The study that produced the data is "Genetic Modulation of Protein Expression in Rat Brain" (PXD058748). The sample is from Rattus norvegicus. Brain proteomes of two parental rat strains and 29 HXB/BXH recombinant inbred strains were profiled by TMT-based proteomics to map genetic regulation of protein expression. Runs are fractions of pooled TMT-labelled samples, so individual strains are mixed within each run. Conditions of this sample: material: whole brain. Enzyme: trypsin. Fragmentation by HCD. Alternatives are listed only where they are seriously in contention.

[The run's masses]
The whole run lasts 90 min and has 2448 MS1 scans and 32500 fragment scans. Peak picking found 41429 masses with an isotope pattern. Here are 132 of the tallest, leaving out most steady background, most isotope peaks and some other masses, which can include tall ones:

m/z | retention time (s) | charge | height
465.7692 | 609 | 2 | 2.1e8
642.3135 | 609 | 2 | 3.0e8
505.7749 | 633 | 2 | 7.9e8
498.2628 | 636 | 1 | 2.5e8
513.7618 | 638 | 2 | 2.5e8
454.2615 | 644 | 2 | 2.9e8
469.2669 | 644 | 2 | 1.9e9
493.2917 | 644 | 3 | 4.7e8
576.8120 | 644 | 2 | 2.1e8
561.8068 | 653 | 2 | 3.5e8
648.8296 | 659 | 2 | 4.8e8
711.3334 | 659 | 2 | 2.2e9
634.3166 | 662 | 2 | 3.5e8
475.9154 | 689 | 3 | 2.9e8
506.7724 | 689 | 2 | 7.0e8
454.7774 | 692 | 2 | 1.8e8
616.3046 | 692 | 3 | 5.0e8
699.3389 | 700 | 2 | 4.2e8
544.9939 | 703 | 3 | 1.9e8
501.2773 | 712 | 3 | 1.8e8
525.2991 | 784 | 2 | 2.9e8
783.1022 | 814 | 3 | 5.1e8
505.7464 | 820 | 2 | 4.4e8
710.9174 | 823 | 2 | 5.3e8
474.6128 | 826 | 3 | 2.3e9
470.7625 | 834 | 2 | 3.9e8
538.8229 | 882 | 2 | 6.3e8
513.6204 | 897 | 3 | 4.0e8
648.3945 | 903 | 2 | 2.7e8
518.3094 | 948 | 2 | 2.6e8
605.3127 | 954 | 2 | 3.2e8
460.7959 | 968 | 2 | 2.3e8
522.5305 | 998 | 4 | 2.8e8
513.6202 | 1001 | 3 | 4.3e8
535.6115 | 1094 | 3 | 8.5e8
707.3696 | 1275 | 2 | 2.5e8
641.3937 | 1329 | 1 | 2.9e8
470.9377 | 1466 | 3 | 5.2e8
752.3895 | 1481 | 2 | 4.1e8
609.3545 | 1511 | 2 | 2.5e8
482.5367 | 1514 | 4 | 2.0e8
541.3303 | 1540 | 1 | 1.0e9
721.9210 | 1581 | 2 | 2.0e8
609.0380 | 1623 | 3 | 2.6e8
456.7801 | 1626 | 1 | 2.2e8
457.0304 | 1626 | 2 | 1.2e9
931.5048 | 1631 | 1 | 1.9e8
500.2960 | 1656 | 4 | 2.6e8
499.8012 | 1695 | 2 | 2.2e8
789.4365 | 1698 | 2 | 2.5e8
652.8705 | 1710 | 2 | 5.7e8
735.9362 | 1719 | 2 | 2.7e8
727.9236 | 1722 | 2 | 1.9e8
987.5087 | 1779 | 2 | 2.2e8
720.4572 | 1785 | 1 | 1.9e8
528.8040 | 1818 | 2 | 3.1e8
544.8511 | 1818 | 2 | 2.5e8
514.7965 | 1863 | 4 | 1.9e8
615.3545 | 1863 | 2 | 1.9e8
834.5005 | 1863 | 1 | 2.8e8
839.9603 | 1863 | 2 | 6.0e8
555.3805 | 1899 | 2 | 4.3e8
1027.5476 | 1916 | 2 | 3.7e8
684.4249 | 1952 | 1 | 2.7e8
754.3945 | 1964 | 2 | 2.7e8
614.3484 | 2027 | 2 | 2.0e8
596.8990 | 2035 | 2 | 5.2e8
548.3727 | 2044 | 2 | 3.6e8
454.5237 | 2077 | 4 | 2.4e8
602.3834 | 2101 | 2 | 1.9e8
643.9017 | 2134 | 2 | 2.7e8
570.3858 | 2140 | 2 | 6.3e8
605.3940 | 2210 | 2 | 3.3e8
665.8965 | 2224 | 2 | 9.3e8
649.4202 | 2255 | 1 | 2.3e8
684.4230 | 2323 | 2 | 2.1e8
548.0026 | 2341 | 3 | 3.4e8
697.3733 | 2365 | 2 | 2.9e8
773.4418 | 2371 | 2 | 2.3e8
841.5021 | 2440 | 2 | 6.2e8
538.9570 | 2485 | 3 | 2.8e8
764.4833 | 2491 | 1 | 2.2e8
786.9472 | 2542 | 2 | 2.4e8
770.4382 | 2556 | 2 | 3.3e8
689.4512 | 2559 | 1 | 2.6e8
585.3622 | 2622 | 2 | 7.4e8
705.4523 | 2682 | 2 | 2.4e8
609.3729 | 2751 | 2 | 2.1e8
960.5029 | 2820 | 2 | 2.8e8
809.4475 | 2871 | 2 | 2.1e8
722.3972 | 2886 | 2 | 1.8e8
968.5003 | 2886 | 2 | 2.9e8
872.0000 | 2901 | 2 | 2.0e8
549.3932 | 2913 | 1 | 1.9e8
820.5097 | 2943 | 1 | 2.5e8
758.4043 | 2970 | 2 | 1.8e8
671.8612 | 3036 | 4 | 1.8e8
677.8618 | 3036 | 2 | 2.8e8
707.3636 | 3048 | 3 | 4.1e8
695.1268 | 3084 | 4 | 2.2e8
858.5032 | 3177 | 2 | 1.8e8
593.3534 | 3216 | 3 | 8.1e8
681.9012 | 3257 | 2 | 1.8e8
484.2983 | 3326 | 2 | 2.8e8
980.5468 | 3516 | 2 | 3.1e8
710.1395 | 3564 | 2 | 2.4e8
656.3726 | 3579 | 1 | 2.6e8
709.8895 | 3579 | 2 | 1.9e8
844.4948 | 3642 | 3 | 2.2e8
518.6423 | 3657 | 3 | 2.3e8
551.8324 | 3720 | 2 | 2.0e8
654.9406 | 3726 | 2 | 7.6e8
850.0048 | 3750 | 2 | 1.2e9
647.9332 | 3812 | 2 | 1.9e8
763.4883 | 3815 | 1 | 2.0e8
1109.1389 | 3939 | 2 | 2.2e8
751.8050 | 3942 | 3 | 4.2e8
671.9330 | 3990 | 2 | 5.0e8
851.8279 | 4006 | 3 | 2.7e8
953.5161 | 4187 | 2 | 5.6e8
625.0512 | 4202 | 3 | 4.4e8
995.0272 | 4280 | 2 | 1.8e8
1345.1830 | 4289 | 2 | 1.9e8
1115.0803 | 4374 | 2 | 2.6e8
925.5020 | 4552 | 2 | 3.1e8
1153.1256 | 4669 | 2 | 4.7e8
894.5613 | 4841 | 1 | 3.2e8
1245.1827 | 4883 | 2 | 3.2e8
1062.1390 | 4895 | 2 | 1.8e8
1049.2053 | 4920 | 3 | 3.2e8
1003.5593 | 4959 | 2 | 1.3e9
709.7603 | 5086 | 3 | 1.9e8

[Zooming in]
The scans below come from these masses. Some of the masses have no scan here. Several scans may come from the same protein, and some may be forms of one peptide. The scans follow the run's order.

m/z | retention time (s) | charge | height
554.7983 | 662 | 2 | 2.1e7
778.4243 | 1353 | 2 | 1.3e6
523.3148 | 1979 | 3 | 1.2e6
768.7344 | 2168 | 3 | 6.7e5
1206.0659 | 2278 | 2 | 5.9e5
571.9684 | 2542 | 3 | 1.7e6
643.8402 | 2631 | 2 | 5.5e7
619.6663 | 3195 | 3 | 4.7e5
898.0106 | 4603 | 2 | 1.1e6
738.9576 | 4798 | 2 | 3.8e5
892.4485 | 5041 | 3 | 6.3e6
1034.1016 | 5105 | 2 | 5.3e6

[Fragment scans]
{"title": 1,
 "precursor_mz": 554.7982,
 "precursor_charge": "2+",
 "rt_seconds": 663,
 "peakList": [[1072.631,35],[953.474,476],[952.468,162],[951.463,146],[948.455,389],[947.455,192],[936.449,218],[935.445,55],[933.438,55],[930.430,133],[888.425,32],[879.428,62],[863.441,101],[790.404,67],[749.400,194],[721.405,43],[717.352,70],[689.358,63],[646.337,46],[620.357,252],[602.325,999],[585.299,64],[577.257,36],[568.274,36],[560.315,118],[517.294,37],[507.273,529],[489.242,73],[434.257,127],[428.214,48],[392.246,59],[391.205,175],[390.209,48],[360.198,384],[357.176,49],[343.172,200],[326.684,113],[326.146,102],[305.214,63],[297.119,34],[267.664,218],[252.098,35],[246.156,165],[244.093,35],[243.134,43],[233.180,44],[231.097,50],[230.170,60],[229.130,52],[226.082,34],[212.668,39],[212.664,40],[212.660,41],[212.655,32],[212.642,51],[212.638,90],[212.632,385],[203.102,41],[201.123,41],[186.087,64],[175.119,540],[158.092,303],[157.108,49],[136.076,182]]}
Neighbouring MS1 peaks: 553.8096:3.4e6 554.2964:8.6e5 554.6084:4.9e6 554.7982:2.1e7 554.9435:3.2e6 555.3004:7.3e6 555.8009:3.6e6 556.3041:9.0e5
Best candidate: [TMTpro]-SDLENAR, probability 0.99
Protein: Sacsin (Sacs, D4A1D3)
Fragment ions: 175.12 y1+; 246.16 y2+; 360.20 y3+; 489.24 y4+; 602.33 y5+; 717.35 y6+; 392.25 b1+; 507.27 b2+; 620.36 b3+; 749.40 b4+; 863.44 b5+; 157.11 y1-H2O+; 158.09 y1-NH3+; 229.13 y2-NH3+; 343.17 y3-NH3+; 585.30 y5-NH3+; 721.41 a4+; 186.09 NA internal; 226.08 EN-H2O internal; 243.13 LE internal; 244.09 EN internal; 357.18 LEN internal; 428.21 LENA internal; 305.21 intact tag

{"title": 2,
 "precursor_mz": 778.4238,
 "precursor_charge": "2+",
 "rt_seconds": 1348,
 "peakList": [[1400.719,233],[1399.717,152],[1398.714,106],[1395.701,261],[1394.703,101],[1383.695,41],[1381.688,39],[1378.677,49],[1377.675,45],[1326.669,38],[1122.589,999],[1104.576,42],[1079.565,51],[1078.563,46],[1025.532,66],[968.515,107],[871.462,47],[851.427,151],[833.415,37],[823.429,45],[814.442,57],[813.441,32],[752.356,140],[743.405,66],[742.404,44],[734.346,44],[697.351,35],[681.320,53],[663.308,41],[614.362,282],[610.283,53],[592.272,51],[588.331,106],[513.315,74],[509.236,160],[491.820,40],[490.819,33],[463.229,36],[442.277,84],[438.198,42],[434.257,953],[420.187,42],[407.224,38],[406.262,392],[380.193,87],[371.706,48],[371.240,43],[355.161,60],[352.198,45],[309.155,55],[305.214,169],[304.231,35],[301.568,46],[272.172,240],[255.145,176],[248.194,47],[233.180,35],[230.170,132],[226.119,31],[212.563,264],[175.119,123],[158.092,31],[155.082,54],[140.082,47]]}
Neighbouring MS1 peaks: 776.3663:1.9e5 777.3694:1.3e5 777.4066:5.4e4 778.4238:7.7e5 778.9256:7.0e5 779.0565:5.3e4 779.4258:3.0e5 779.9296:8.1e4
Best candidate: [TMTpro]-EPGPGAETAAVPR, probability 0.99
Protein: 5'-nucleotidase, cytosolic IA (Nt5c1a, D3ZVD3)
Fragment ions: 175.12 y1+; 272.17 y2+; 371.24 y3+; 442.28 y4+; 513.32 y5+; 614.36 y6+; 743.41 y7+; 814.44 y8+; 871.46 y9+; 968.52 y10+; 1025.53 y11+; 1122.59 y12+; 434.26 b1+; 588.33 b3+; 742.40 b5+; 813.44 b6+; 158.09 y1-NH3+; 255.15 y2-NH3+; 1104.58 y12-H2O+; 406.26 a1+; 155.08 PG internal; 226.12 PGA internal; 309.16 PGPG internal; 355.16 PGAE internal; 380.19 PGPGA internal; 509.24 PGPGAE internal; 305.21 intact tag

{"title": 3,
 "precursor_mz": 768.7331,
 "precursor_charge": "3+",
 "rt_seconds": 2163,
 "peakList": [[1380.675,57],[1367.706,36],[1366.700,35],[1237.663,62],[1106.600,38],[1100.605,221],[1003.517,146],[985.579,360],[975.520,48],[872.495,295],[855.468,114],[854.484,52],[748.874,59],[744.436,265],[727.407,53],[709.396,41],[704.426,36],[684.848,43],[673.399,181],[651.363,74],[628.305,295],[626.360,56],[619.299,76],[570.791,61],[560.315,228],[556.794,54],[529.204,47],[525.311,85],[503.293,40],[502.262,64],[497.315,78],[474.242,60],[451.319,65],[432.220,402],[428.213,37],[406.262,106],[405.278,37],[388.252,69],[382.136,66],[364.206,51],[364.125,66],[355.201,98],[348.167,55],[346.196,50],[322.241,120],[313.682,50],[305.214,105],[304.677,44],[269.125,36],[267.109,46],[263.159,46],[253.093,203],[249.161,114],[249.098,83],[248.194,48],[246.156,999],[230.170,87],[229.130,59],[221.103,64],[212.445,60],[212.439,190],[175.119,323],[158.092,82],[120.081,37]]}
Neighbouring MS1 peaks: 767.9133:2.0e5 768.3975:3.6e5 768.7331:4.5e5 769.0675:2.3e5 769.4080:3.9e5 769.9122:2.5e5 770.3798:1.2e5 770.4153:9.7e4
Best candidate: [TMTpro]-M[Oxidation]HTTFEHDIQALGTQVR, probability 0.90
Protein: Spectrin beta chain (Sptbn1, A6JQC5)
Fragment ions: 175.12 y1+; 503.29 y4+; 560.32 y5+; 673.40 y6+; 744.44 y7+; 872.50 y8+; 985.58 y9+; 1100.61 y10+; 1237.66 y11+; 1366.70 y12+; 158.09 y1-NH3+; 727.41 y7-NH3+; 364.21 y7-NH3++; 854.48 y8-H2O+; 855.47 y8-NH3+; 748.87 y13-NH3++; 525.31 b2-CH4SO+; 626.36 b3-CH4SO+; 1003.52 b6-CH4SO+; 364.13 EHD-H2O internal; 382.14 EHD internal; 428.21 DIQA internal; 529.20 FEHD internal; 120.08 imm F; 305.21 intact tag; 1367.71 y12+ isotope

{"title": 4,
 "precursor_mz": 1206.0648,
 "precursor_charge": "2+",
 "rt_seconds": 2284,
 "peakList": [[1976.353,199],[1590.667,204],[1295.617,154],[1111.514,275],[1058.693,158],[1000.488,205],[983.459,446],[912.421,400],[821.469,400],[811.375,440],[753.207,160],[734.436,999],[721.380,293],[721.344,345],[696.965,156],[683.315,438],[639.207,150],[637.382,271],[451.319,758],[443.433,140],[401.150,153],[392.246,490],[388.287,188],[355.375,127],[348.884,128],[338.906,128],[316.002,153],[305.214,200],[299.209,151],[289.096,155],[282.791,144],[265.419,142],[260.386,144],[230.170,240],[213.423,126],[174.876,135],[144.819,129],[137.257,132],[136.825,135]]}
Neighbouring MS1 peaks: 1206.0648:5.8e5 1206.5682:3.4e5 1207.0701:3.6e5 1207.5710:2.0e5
Best candidate: [TMTpro]-SMC[Carbamidomethyl]QTAQGFC[Carbamidomethyl]DSPGEK[TMTpro], probability 0.99
Protein: Vacuolar protein sorting-associated protein 51 homolog (Vps51, A6HZC7)
Fragment ions: 451.32 y1+; 637.38 y3+; 734.44 y4+; 821.47 y5+; 392.25 b1+; 683.32 b3+; 811.38 b4+; 912.42 b5+; 983.46 b6+; 1111.51 b7+; 1590.67 b11+; 289.10 C[Carbamidomethyl]Q internal; 305.21 intact tag

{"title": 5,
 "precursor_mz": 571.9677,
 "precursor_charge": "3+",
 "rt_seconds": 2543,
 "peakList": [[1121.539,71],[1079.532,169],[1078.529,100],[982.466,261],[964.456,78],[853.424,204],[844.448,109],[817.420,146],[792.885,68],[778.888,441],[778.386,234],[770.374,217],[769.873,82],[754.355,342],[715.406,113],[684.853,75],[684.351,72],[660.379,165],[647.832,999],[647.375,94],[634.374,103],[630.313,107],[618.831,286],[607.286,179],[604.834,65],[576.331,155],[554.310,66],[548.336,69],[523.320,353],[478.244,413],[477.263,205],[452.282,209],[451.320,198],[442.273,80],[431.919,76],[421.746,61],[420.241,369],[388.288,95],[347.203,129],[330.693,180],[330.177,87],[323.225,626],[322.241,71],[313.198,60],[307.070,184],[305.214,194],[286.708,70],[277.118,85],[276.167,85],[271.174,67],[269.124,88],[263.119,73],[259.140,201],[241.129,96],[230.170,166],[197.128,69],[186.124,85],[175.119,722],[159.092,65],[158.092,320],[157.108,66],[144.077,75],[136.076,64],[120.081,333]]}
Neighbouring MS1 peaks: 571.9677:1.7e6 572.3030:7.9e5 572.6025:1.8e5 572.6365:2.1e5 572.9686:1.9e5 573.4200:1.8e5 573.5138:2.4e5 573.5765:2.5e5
Best candidate: [TMTpro]-DGVREVFEMATR, probability 0.99
Protein: Transforming protein RhoA (Rhoa, P61589)
Fragment ions: 175.12 y1+; 276.17 y2+; 347.20 y3+; 478.24 y4+; 607.29 y5+; 754.36 y6+; 853.42 y7+; 982.47 y8+; 647.83 y11++; 420.24 b1+; 477.26 b2+; 576.33 b3+; 554.31 b7++; 618.83 b8++; 684.35 b9++; 157.11 y1-H2O+; 158.09 y1-NH3+; 259.14 y2-NH3+; 330.18 y3-NH3+; 964.46 y8-H2O+; 1121.54 y9-NH3+; 715.41 b4-NH3+; 844.45 b5-NH3+; 548.34 a3+; 277.12 FE internal; 313.20 GVR internal; 120.08 imm F; 305.21 intact tag; 684.85 b9++ isotope

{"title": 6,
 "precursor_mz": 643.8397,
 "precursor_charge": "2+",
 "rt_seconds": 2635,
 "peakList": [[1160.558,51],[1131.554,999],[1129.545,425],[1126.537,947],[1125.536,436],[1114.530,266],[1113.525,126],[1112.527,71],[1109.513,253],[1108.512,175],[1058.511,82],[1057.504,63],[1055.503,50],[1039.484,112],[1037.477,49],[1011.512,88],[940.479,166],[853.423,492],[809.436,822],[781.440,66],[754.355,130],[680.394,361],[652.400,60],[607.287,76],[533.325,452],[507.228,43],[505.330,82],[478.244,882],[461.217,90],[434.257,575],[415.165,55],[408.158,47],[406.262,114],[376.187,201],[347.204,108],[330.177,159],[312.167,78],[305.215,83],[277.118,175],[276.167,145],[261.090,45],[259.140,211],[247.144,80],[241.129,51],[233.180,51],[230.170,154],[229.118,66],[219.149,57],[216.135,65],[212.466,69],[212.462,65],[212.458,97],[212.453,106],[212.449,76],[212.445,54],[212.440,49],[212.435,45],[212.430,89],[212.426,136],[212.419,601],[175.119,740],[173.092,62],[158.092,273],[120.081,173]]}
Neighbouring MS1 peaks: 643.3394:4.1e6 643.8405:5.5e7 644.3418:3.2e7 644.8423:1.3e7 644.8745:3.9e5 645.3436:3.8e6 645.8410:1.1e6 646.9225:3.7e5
Compared with scan 5, this peptide measures about 427.22 Da lighter. Shared peaks include that scan's y1+, y2+, y3+, y4+, y5+, y6+ and y7+.
Best candidate: [TMTpro]-EVFEMATR, probability 0.99
Protein: Transforming protein RhoA (Rhoa, P61589)
Fragment ions: 175.12 y1+; 276.17 y2+; 347.20 y3+; 478.24 y4+; 607.29 y5+; 754.36 y6+; 853.42 y7+; 434.26 b1+; 533.33 b2+; 680.39 b3+; 809.44 b4+; 940.48 b5+; 1011.51 b6+; 158.09 y1-NH3+; 259.14 y2-NH3+; 330.18 y3-NH3+; 461.22 y4-NH3+; 406.26 a1+; 505.33 a2+; 652.40 a3+; 781.44 a4+; 173.09 AT internal; 219.15 VF-CO internal; 247.14 VF internal; 261.09 EM internal; 277.12 FE internal; 376.19 VFE internal; 408.16 FEM internal; 507.23 VFEM internal; 120.08 imm F; 305.22 intact tag

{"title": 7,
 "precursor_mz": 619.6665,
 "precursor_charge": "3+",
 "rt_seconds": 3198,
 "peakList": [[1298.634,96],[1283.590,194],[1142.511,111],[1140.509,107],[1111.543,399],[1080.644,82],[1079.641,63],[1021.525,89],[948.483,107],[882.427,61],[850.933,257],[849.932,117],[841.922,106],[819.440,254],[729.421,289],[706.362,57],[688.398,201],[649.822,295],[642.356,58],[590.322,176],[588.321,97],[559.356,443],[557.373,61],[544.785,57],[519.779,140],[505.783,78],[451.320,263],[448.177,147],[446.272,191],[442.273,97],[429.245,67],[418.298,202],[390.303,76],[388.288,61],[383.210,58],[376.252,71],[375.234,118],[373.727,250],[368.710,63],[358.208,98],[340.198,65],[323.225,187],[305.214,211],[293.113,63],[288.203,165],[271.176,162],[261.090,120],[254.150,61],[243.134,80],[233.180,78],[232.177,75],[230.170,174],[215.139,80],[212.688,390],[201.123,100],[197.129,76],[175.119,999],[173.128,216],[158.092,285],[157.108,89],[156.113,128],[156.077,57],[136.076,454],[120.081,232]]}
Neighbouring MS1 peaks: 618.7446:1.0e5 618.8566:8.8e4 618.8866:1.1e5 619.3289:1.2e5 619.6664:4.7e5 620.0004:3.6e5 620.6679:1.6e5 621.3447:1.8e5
Best candidate: [TMTpro]-IRGDYEMEIASLR, probability 0.99
Protein: Coiled-coil domain containing 136 (Ccdc136, D4AAR7)
Fragment ions: 175.12 y1+; 288.20 y2+; 375.23 y3+; 446.27 y4+; 559.36 y5+; 688.40 y6+; 819.44 y7+; 948.48 y8+; 1111.54 y9+; 1283.59 y11+; 418.30 b1+; 373.73 b4++; 519.78 b6++; 1298.63 b8+; 649.82 b8++; 706.36 b9++; 157.11 y1-H2O+; 158.09 y1-NH3+; 271.18 y2-NH3+; 358.21 y3-NH3+; 429.25 y4-NH3+; 557.37 b2-NH3+; 729.42 b4-NH3+; 1021.53 b6-NH3+; 390.30 a1+; 173.13 SL-CO internal; 201.12 SL internal; 215.14 EI-CO internal; 243.13 EI internal; 261.09 EM internal; 293.11 YE internal; 136.08 imm Y; 305.21 intact tag

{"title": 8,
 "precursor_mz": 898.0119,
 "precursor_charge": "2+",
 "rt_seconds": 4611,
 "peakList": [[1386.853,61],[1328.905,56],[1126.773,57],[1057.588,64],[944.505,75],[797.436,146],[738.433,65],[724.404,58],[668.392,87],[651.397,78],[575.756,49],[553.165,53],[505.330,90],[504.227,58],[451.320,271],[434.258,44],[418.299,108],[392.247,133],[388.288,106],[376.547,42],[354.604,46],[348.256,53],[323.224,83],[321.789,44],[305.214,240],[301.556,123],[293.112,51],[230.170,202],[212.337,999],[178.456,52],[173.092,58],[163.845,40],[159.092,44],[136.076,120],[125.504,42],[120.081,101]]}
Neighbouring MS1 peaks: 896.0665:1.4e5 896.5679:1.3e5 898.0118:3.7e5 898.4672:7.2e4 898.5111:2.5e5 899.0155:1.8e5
Best candidate: [TMTpro]-SIYEFLSAEK[TMTpro], probability 0.99
Protein: Sacsin (Sacs, D4A1D3)
Fragment ions: 451.32 y1+; 651.40 y3+; 738.43 y4+; 392.25 b1+; 505.33 b2+; 668.39 b3+; 797.44 b4+; 944.51 b5+; 1057.59 b6+; 120.08 imm F; 136.08 imm Y; 305.21 intact tag

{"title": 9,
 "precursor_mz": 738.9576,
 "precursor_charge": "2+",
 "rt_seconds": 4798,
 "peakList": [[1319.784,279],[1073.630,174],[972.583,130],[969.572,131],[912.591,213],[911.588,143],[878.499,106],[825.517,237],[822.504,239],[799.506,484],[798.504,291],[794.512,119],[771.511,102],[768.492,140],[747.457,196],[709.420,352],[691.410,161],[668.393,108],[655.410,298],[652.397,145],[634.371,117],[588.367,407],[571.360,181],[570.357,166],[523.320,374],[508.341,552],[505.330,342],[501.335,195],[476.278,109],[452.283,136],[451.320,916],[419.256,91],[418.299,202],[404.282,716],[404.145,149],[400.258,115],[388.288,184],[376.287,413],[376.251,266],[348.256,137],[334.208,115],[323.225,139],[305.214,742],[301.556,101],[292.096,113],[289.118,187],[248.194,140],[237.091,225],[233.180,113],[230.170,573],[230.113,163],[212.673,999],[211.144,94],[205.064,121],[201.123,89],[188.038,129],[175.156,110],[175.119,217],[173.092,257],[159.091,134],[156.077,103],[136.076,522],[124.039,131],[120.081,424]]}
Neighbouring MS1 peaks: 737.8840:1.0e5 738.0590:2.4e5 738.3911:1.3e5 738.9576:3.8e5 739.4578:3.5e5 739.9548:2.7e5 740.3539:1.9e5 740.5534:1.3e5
Best candidate: [TMTpro]-VTFGLFGK[TMTpro], probability 0.99
Protein: Peptidyl-prolyl cis-trans isomerase B (Ppib, P24368)
Fragment ions: 451.32 y1+; 508.34 y2+; 655.41 y3+; 768.49 y4+; 825.52 y5+; 972.58 y6+; 1073.63 y7+; 404.28 b1+; 505.33 b2+; 652.40 b3+; 709.42 b4+; 822.50 b5+; 969.57 b6+; 691.41 b4-H2O+; 376.29 a1+; 794.51 a5+; 120.08 imm F; 305.21 intact tag

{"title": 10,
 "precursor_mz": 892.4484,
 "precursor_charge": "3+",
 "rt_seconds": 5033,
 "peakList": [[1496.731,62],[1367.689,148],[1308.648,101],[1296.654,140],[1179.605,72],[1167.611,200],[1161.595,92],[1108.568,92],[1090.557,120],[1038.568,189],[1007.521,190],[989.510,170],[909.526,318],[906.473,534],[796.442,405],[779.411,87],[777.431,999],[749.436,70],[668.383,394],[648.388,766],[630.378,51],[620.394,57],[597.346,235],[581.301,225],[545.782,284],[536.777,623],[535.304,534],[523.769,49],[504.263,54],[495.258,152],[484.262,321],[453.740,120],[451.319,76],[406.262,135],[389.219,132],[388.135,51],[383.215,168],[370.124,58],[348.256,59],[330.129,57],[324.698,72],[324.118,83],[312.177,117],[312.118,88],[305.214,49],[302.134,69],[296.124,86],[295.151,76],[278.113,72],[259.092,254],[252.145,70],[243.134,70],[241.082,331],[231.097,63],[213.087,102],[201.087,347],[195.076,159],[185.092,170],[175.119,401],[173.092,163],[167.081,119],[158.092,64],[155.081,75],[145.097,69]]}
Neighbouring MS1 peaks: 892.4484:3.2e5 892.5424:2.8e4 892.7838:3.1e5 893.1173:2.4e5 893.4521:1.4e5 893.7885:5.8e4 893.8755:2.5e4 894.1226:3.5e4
Best candidate: [TMTpro]-TELEETTAEAEEEIQALTAHR, probability 0.99
Protein: Citron rho-interacting kinase (Cit, E9PSL7)
Fragment ions: 175.12 y1+; 312.18 y2+; 383.22 y3+; 484.26 y4+; 597.35 y5+; 668.38 y6+; 796.44 y7+; 909.53 y8+; 1038.57 y9+; 1167.61 y10+; 1296.65 y11+; 1367.69 y12+; 1496.73 y13+; 406.26 b1+; 535.30 b2+; 648.39 b3+; 777.43 b4+; 906.47 b5+; 1007.52 b6+; 1108.57 b7+; 1179.61 b8+; 1308.65 b9+; 158.09 y1-NH3+; 295.15 y2-NH3+; 779.41 y7-NH3+; 630.38 b3-H2O+; 989.51 b6-H2O+; 1090.56 b7-H2O+; 1161.60 b8-H2O+; 620.39 a3+; 749.44 a4+; 145.10 TA-CO internal; 155.08 TA-H2O internal; 173.09 TA internal; 201.09 AE internal; 213.09 ET-H2O internal; 231.10 ET internal; 241.08 EE-H2O internal; 243.13 EL internal; 259.09 EE internal; 302.13 TAE internal; 312.12 EAE-H2O internal; 330.13 EAE internal; 370.12 EEE-H2O internal; 388.14 EEE internal; 305.21 intact tag

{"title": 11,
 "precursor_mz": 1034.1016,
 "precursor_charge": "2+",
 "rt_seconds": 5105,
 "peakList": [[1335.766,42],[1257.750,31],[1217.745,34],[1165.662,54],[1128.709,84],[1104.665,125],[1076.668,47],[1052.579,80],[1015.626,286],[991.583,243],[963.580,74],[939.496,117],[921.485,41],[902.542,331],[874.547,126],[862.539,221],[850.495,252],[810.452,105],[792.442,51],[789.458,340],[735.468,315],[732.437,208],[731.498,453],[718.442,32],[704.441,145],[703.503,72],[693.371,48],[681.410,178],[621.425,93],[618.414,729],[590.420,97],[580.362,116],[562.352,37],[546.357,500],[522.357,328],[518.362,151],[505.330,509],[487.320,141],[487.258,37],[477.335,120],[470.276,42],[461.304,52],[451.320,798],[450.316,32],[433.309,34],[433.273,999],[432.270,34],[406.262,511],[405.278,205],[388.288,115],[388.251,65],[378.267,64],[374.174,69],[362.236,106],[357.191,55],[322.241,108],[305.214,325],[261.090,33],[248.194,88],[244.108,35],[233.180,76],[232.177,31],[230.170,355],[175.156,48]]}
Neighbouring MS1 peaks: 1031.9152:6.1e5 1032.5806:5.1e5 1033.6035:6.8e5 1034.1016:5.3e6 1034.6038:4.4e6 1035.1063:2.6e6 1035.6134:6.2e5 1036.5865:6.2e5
Best candidate: [TMTpro]-QLWGLLIEETEK[TMTpro], probability 0.99
Protein: Spectrin beta chain (Sptbn1, A6JQC5)
Fragment ions: 451.32 y1+; 580.36 y2+; 681.41 y3+; 810.45 y4+; 939.50 y5+; 1052.58 y6+; 1165.66 y7+; 1335.77 y9+; 433.27 b1+; 546.36 b2+; 732.44 b3+; 789.46 b4+; 902.54 b5+; 1015.63 b6+; 1128.71 b7+; 1257.75 b8+; 433.31 y1-H2O+; 562.35 y2-H2O+; 792.44 y4-H2O+; 921.49 y5-H2O+; 405.28 a1+; 518.36 a2+; 704.44 a3+; 874.55 a5+; 244.11 WG internal; 357.19 LWG internal; 470.28 LWGL internal; 305.21 intact tag

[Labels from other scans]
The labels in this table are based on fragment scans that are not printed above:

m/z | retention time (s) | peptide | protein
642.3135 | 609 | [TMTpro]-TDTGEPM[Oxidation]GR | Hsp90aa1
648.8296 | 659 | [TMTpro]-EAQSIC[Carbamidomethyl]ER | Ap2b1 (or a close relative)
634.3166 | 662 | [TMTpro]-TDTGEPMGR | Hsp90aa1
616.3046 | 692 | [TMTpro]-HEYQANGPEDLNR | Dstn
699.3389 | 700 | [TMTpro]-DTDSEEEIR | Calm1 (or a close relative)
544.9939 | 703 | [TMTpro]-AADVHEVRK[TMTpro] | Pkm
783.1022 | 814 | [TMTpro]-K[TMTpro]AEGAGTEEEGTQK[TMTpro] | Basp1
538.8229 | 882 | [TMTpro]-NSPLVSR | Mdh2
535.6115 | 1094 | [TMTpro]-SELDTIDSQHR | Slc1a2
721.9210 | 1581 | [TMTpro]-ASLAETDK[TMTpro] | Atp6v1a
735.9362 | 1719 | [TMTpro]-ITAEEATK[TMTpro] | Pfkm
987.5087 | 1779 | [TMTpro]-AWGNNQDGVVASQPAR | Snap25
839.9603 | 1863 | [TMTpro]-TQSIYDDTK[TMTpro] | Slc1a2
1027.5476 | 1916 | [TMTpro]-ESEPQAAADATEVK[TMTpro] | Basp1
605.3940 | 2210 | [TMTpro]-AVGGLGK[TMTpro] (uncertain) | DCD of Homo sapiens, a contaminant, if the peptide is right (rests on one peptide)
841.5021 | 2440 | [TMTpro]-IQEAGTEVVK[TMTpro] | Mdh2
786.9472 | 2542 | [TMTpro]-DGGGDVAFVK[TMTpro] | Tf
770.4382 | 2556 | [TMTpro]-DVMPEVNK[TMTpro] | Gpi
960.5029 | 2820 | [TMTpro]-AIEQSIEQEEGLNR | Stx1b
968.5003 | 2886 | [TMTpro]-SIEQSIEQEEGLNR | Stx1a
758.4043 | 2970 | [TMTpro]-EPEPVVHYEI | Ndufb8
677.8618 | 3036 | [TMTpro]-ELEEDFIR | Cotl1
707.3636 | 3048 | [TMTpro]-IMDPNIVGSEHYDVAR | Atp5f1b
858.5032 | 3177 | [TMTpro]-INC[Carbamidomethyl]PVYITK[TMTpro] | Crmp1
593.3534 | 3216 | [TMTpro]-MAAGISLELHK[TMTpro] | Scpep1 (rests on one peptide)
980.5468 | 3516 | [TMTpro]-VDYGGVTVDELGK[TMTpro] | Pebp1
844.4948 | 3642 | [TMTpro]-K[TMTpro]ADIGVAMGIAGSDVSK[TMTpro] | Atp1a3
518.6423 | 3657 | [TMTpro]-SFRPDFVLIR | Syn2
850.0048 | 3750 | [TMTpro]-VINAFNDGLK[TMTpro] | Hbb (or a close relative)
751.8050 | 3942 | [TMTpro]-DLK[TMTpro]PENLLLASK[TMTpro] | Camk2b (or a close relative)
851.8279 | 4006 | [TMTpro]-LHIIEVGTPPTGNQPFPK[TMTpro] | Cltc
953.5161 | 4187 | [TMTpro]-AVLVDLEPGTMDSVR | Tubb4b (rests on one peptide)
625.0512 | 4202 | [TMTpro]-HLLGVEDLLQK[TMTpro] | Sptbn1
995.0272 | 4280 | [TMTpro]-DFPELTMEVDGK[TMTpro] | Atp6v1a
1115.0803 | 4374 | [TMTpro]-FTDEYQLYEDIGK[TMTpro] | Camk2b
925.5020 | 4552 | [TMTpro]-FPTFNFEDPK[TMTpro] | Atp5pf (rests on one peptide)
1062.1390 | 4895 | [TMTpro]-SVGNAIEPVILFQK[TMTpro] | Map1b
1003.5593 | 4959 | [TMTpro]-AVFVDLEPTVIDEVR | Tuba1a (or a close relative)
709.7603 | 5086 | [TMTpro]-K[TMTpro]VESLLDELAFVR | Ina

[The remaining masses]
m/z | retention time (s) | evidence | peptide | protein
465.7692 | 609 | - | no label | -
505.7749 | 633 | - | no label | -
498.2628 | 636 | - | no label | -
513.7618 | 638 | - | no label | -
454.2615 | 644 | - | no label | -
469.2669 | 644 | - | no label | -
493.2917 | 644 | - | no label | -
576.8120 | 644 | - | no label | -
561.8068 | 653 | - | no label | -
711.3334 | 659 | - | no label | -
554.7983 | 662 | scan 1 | [TMTpro]-SDLENAR | Sacs
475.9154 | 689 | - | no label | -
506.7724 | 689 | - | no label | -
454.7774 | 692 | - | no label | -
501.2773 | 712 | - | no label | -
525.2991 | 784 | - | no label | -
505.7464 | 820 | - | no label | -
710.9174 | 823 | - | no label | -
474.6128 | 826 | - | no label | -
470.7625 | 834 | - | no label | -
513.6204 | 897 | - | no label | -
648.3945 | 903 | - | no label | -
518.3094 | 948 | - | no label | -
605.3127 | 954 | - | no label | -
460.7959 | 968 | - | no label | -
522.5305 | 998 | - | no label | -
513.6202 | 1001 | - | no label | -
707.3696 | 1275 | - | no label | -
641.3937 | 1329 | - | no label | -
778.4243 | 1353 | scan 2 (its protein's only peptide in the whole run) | [TMTpro]-EPGPGAETAAVPR | Nt5c1a (rests on one peptide)
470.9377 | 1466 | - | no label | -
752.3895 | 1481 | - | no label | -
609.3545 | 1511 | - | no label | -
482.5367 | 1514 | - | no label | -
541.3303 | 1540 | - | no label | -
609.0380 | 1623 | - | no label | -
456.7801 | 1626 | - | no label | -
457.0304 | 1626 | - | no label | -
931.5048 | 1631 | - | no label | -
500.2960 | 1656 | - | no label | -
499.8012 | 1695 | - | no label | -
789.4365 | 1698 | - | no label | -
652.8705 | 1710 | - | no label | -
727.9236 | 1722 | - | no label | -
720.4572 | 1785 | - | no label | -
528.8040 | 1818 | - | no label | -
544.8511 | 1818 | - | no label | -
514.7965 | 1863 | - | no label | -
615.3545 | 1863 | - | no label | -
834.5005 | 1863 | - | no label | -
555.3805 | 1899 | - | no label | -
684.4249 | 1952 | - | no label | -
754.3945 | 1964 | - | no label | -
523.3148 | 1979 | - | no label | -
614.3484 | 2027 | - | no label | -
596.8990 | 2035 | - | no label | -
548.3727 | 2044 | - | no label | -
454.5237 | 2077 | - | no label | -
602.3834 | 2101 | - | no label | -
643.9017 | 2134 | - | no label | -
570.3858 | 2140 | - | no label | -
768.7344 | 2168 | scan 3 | [TMTpro]-M[Oxidation]HTTFEHDIQALGTQVR | Sptbn1
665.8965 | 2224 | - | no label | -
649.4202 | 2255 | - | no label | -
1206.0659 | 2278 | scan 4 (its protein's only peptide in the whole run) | [TMTpro]-SMC[Carbamidomethyl]QTAQGFC[Carbamidomethyl]DSPGEK[TMTpro] | Vps51 (rests on one peptide)
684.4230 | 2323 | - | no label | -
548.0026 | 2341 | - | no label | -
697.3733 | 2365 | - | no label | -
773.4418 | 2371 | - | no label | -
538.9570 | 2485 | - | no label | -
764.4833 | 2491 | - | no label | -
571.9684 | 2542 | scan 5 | [TMTpro]-DGVREVFEMATR | Rhoa
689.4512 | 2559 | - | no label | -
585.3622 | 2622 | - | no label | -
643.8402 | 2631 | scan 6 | [TMTpro]-EVFEMATR | Rhoa
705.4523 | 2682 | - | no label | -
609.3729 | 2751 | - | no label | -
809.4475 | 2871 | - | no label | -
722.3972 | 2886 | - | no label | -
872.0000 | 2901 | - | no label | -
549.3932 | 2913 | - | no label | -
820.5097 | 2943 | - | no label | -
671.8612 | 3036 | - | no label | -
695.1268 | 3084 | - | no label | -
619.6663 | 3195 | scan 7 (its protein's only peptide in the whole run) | [TMTpro]-IRGDYEMEIASLR | Ccdc136 (rests on one peptide)
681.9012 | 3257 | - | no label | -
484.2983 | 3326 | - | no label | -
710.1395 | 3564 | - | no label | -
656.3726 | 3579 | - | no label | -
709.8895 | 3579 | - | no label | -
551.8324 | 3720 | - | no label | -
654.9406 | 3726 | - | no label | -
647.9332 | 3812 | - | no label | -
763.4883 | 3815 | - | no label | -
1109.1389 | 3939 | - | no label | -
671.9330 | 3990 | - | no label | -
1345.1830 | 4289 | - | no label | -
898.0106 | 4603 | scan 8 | [TMTpro]-SIYEFLSAEK[TMTpro] | Sacs
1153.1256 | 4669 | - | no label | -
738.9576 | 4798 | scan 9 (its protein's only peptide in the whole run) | [TMTpro]-VTFGLFGK[TMTpro] | Ppib (rests on one peptide)
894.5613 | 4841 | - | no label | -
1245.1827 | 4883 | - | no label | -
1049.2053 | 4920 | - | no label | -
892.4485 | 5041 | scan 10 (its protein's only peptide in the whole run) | [TMTpro]-TELEETTAEAEEEIQALTAHR | Cit (rests on one peptide)
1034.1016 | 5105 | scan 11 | [TMTpro]-QLWGLLIEETEK[TMTpro] | Sptbn1

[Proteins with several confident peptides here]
- Scans 1 and 8: 2 peptides of Sacsin (Sacs, D4A1D3). These scans cover residues 3785-3794 and 3907-3913 of its 4590 residues.
- Scans 3 and 11: 2 peptides of Spectrin beta chain (Sptbn1, A6JQC5). These scans cover residues 1572-1583 and 1845-1861 of its 2363 residues.
- Scans 5 and 6: 2 peptides of Transforming protein RhoA (Rhoa, P61589). These scans cover residues 165-176 of its 193 residues.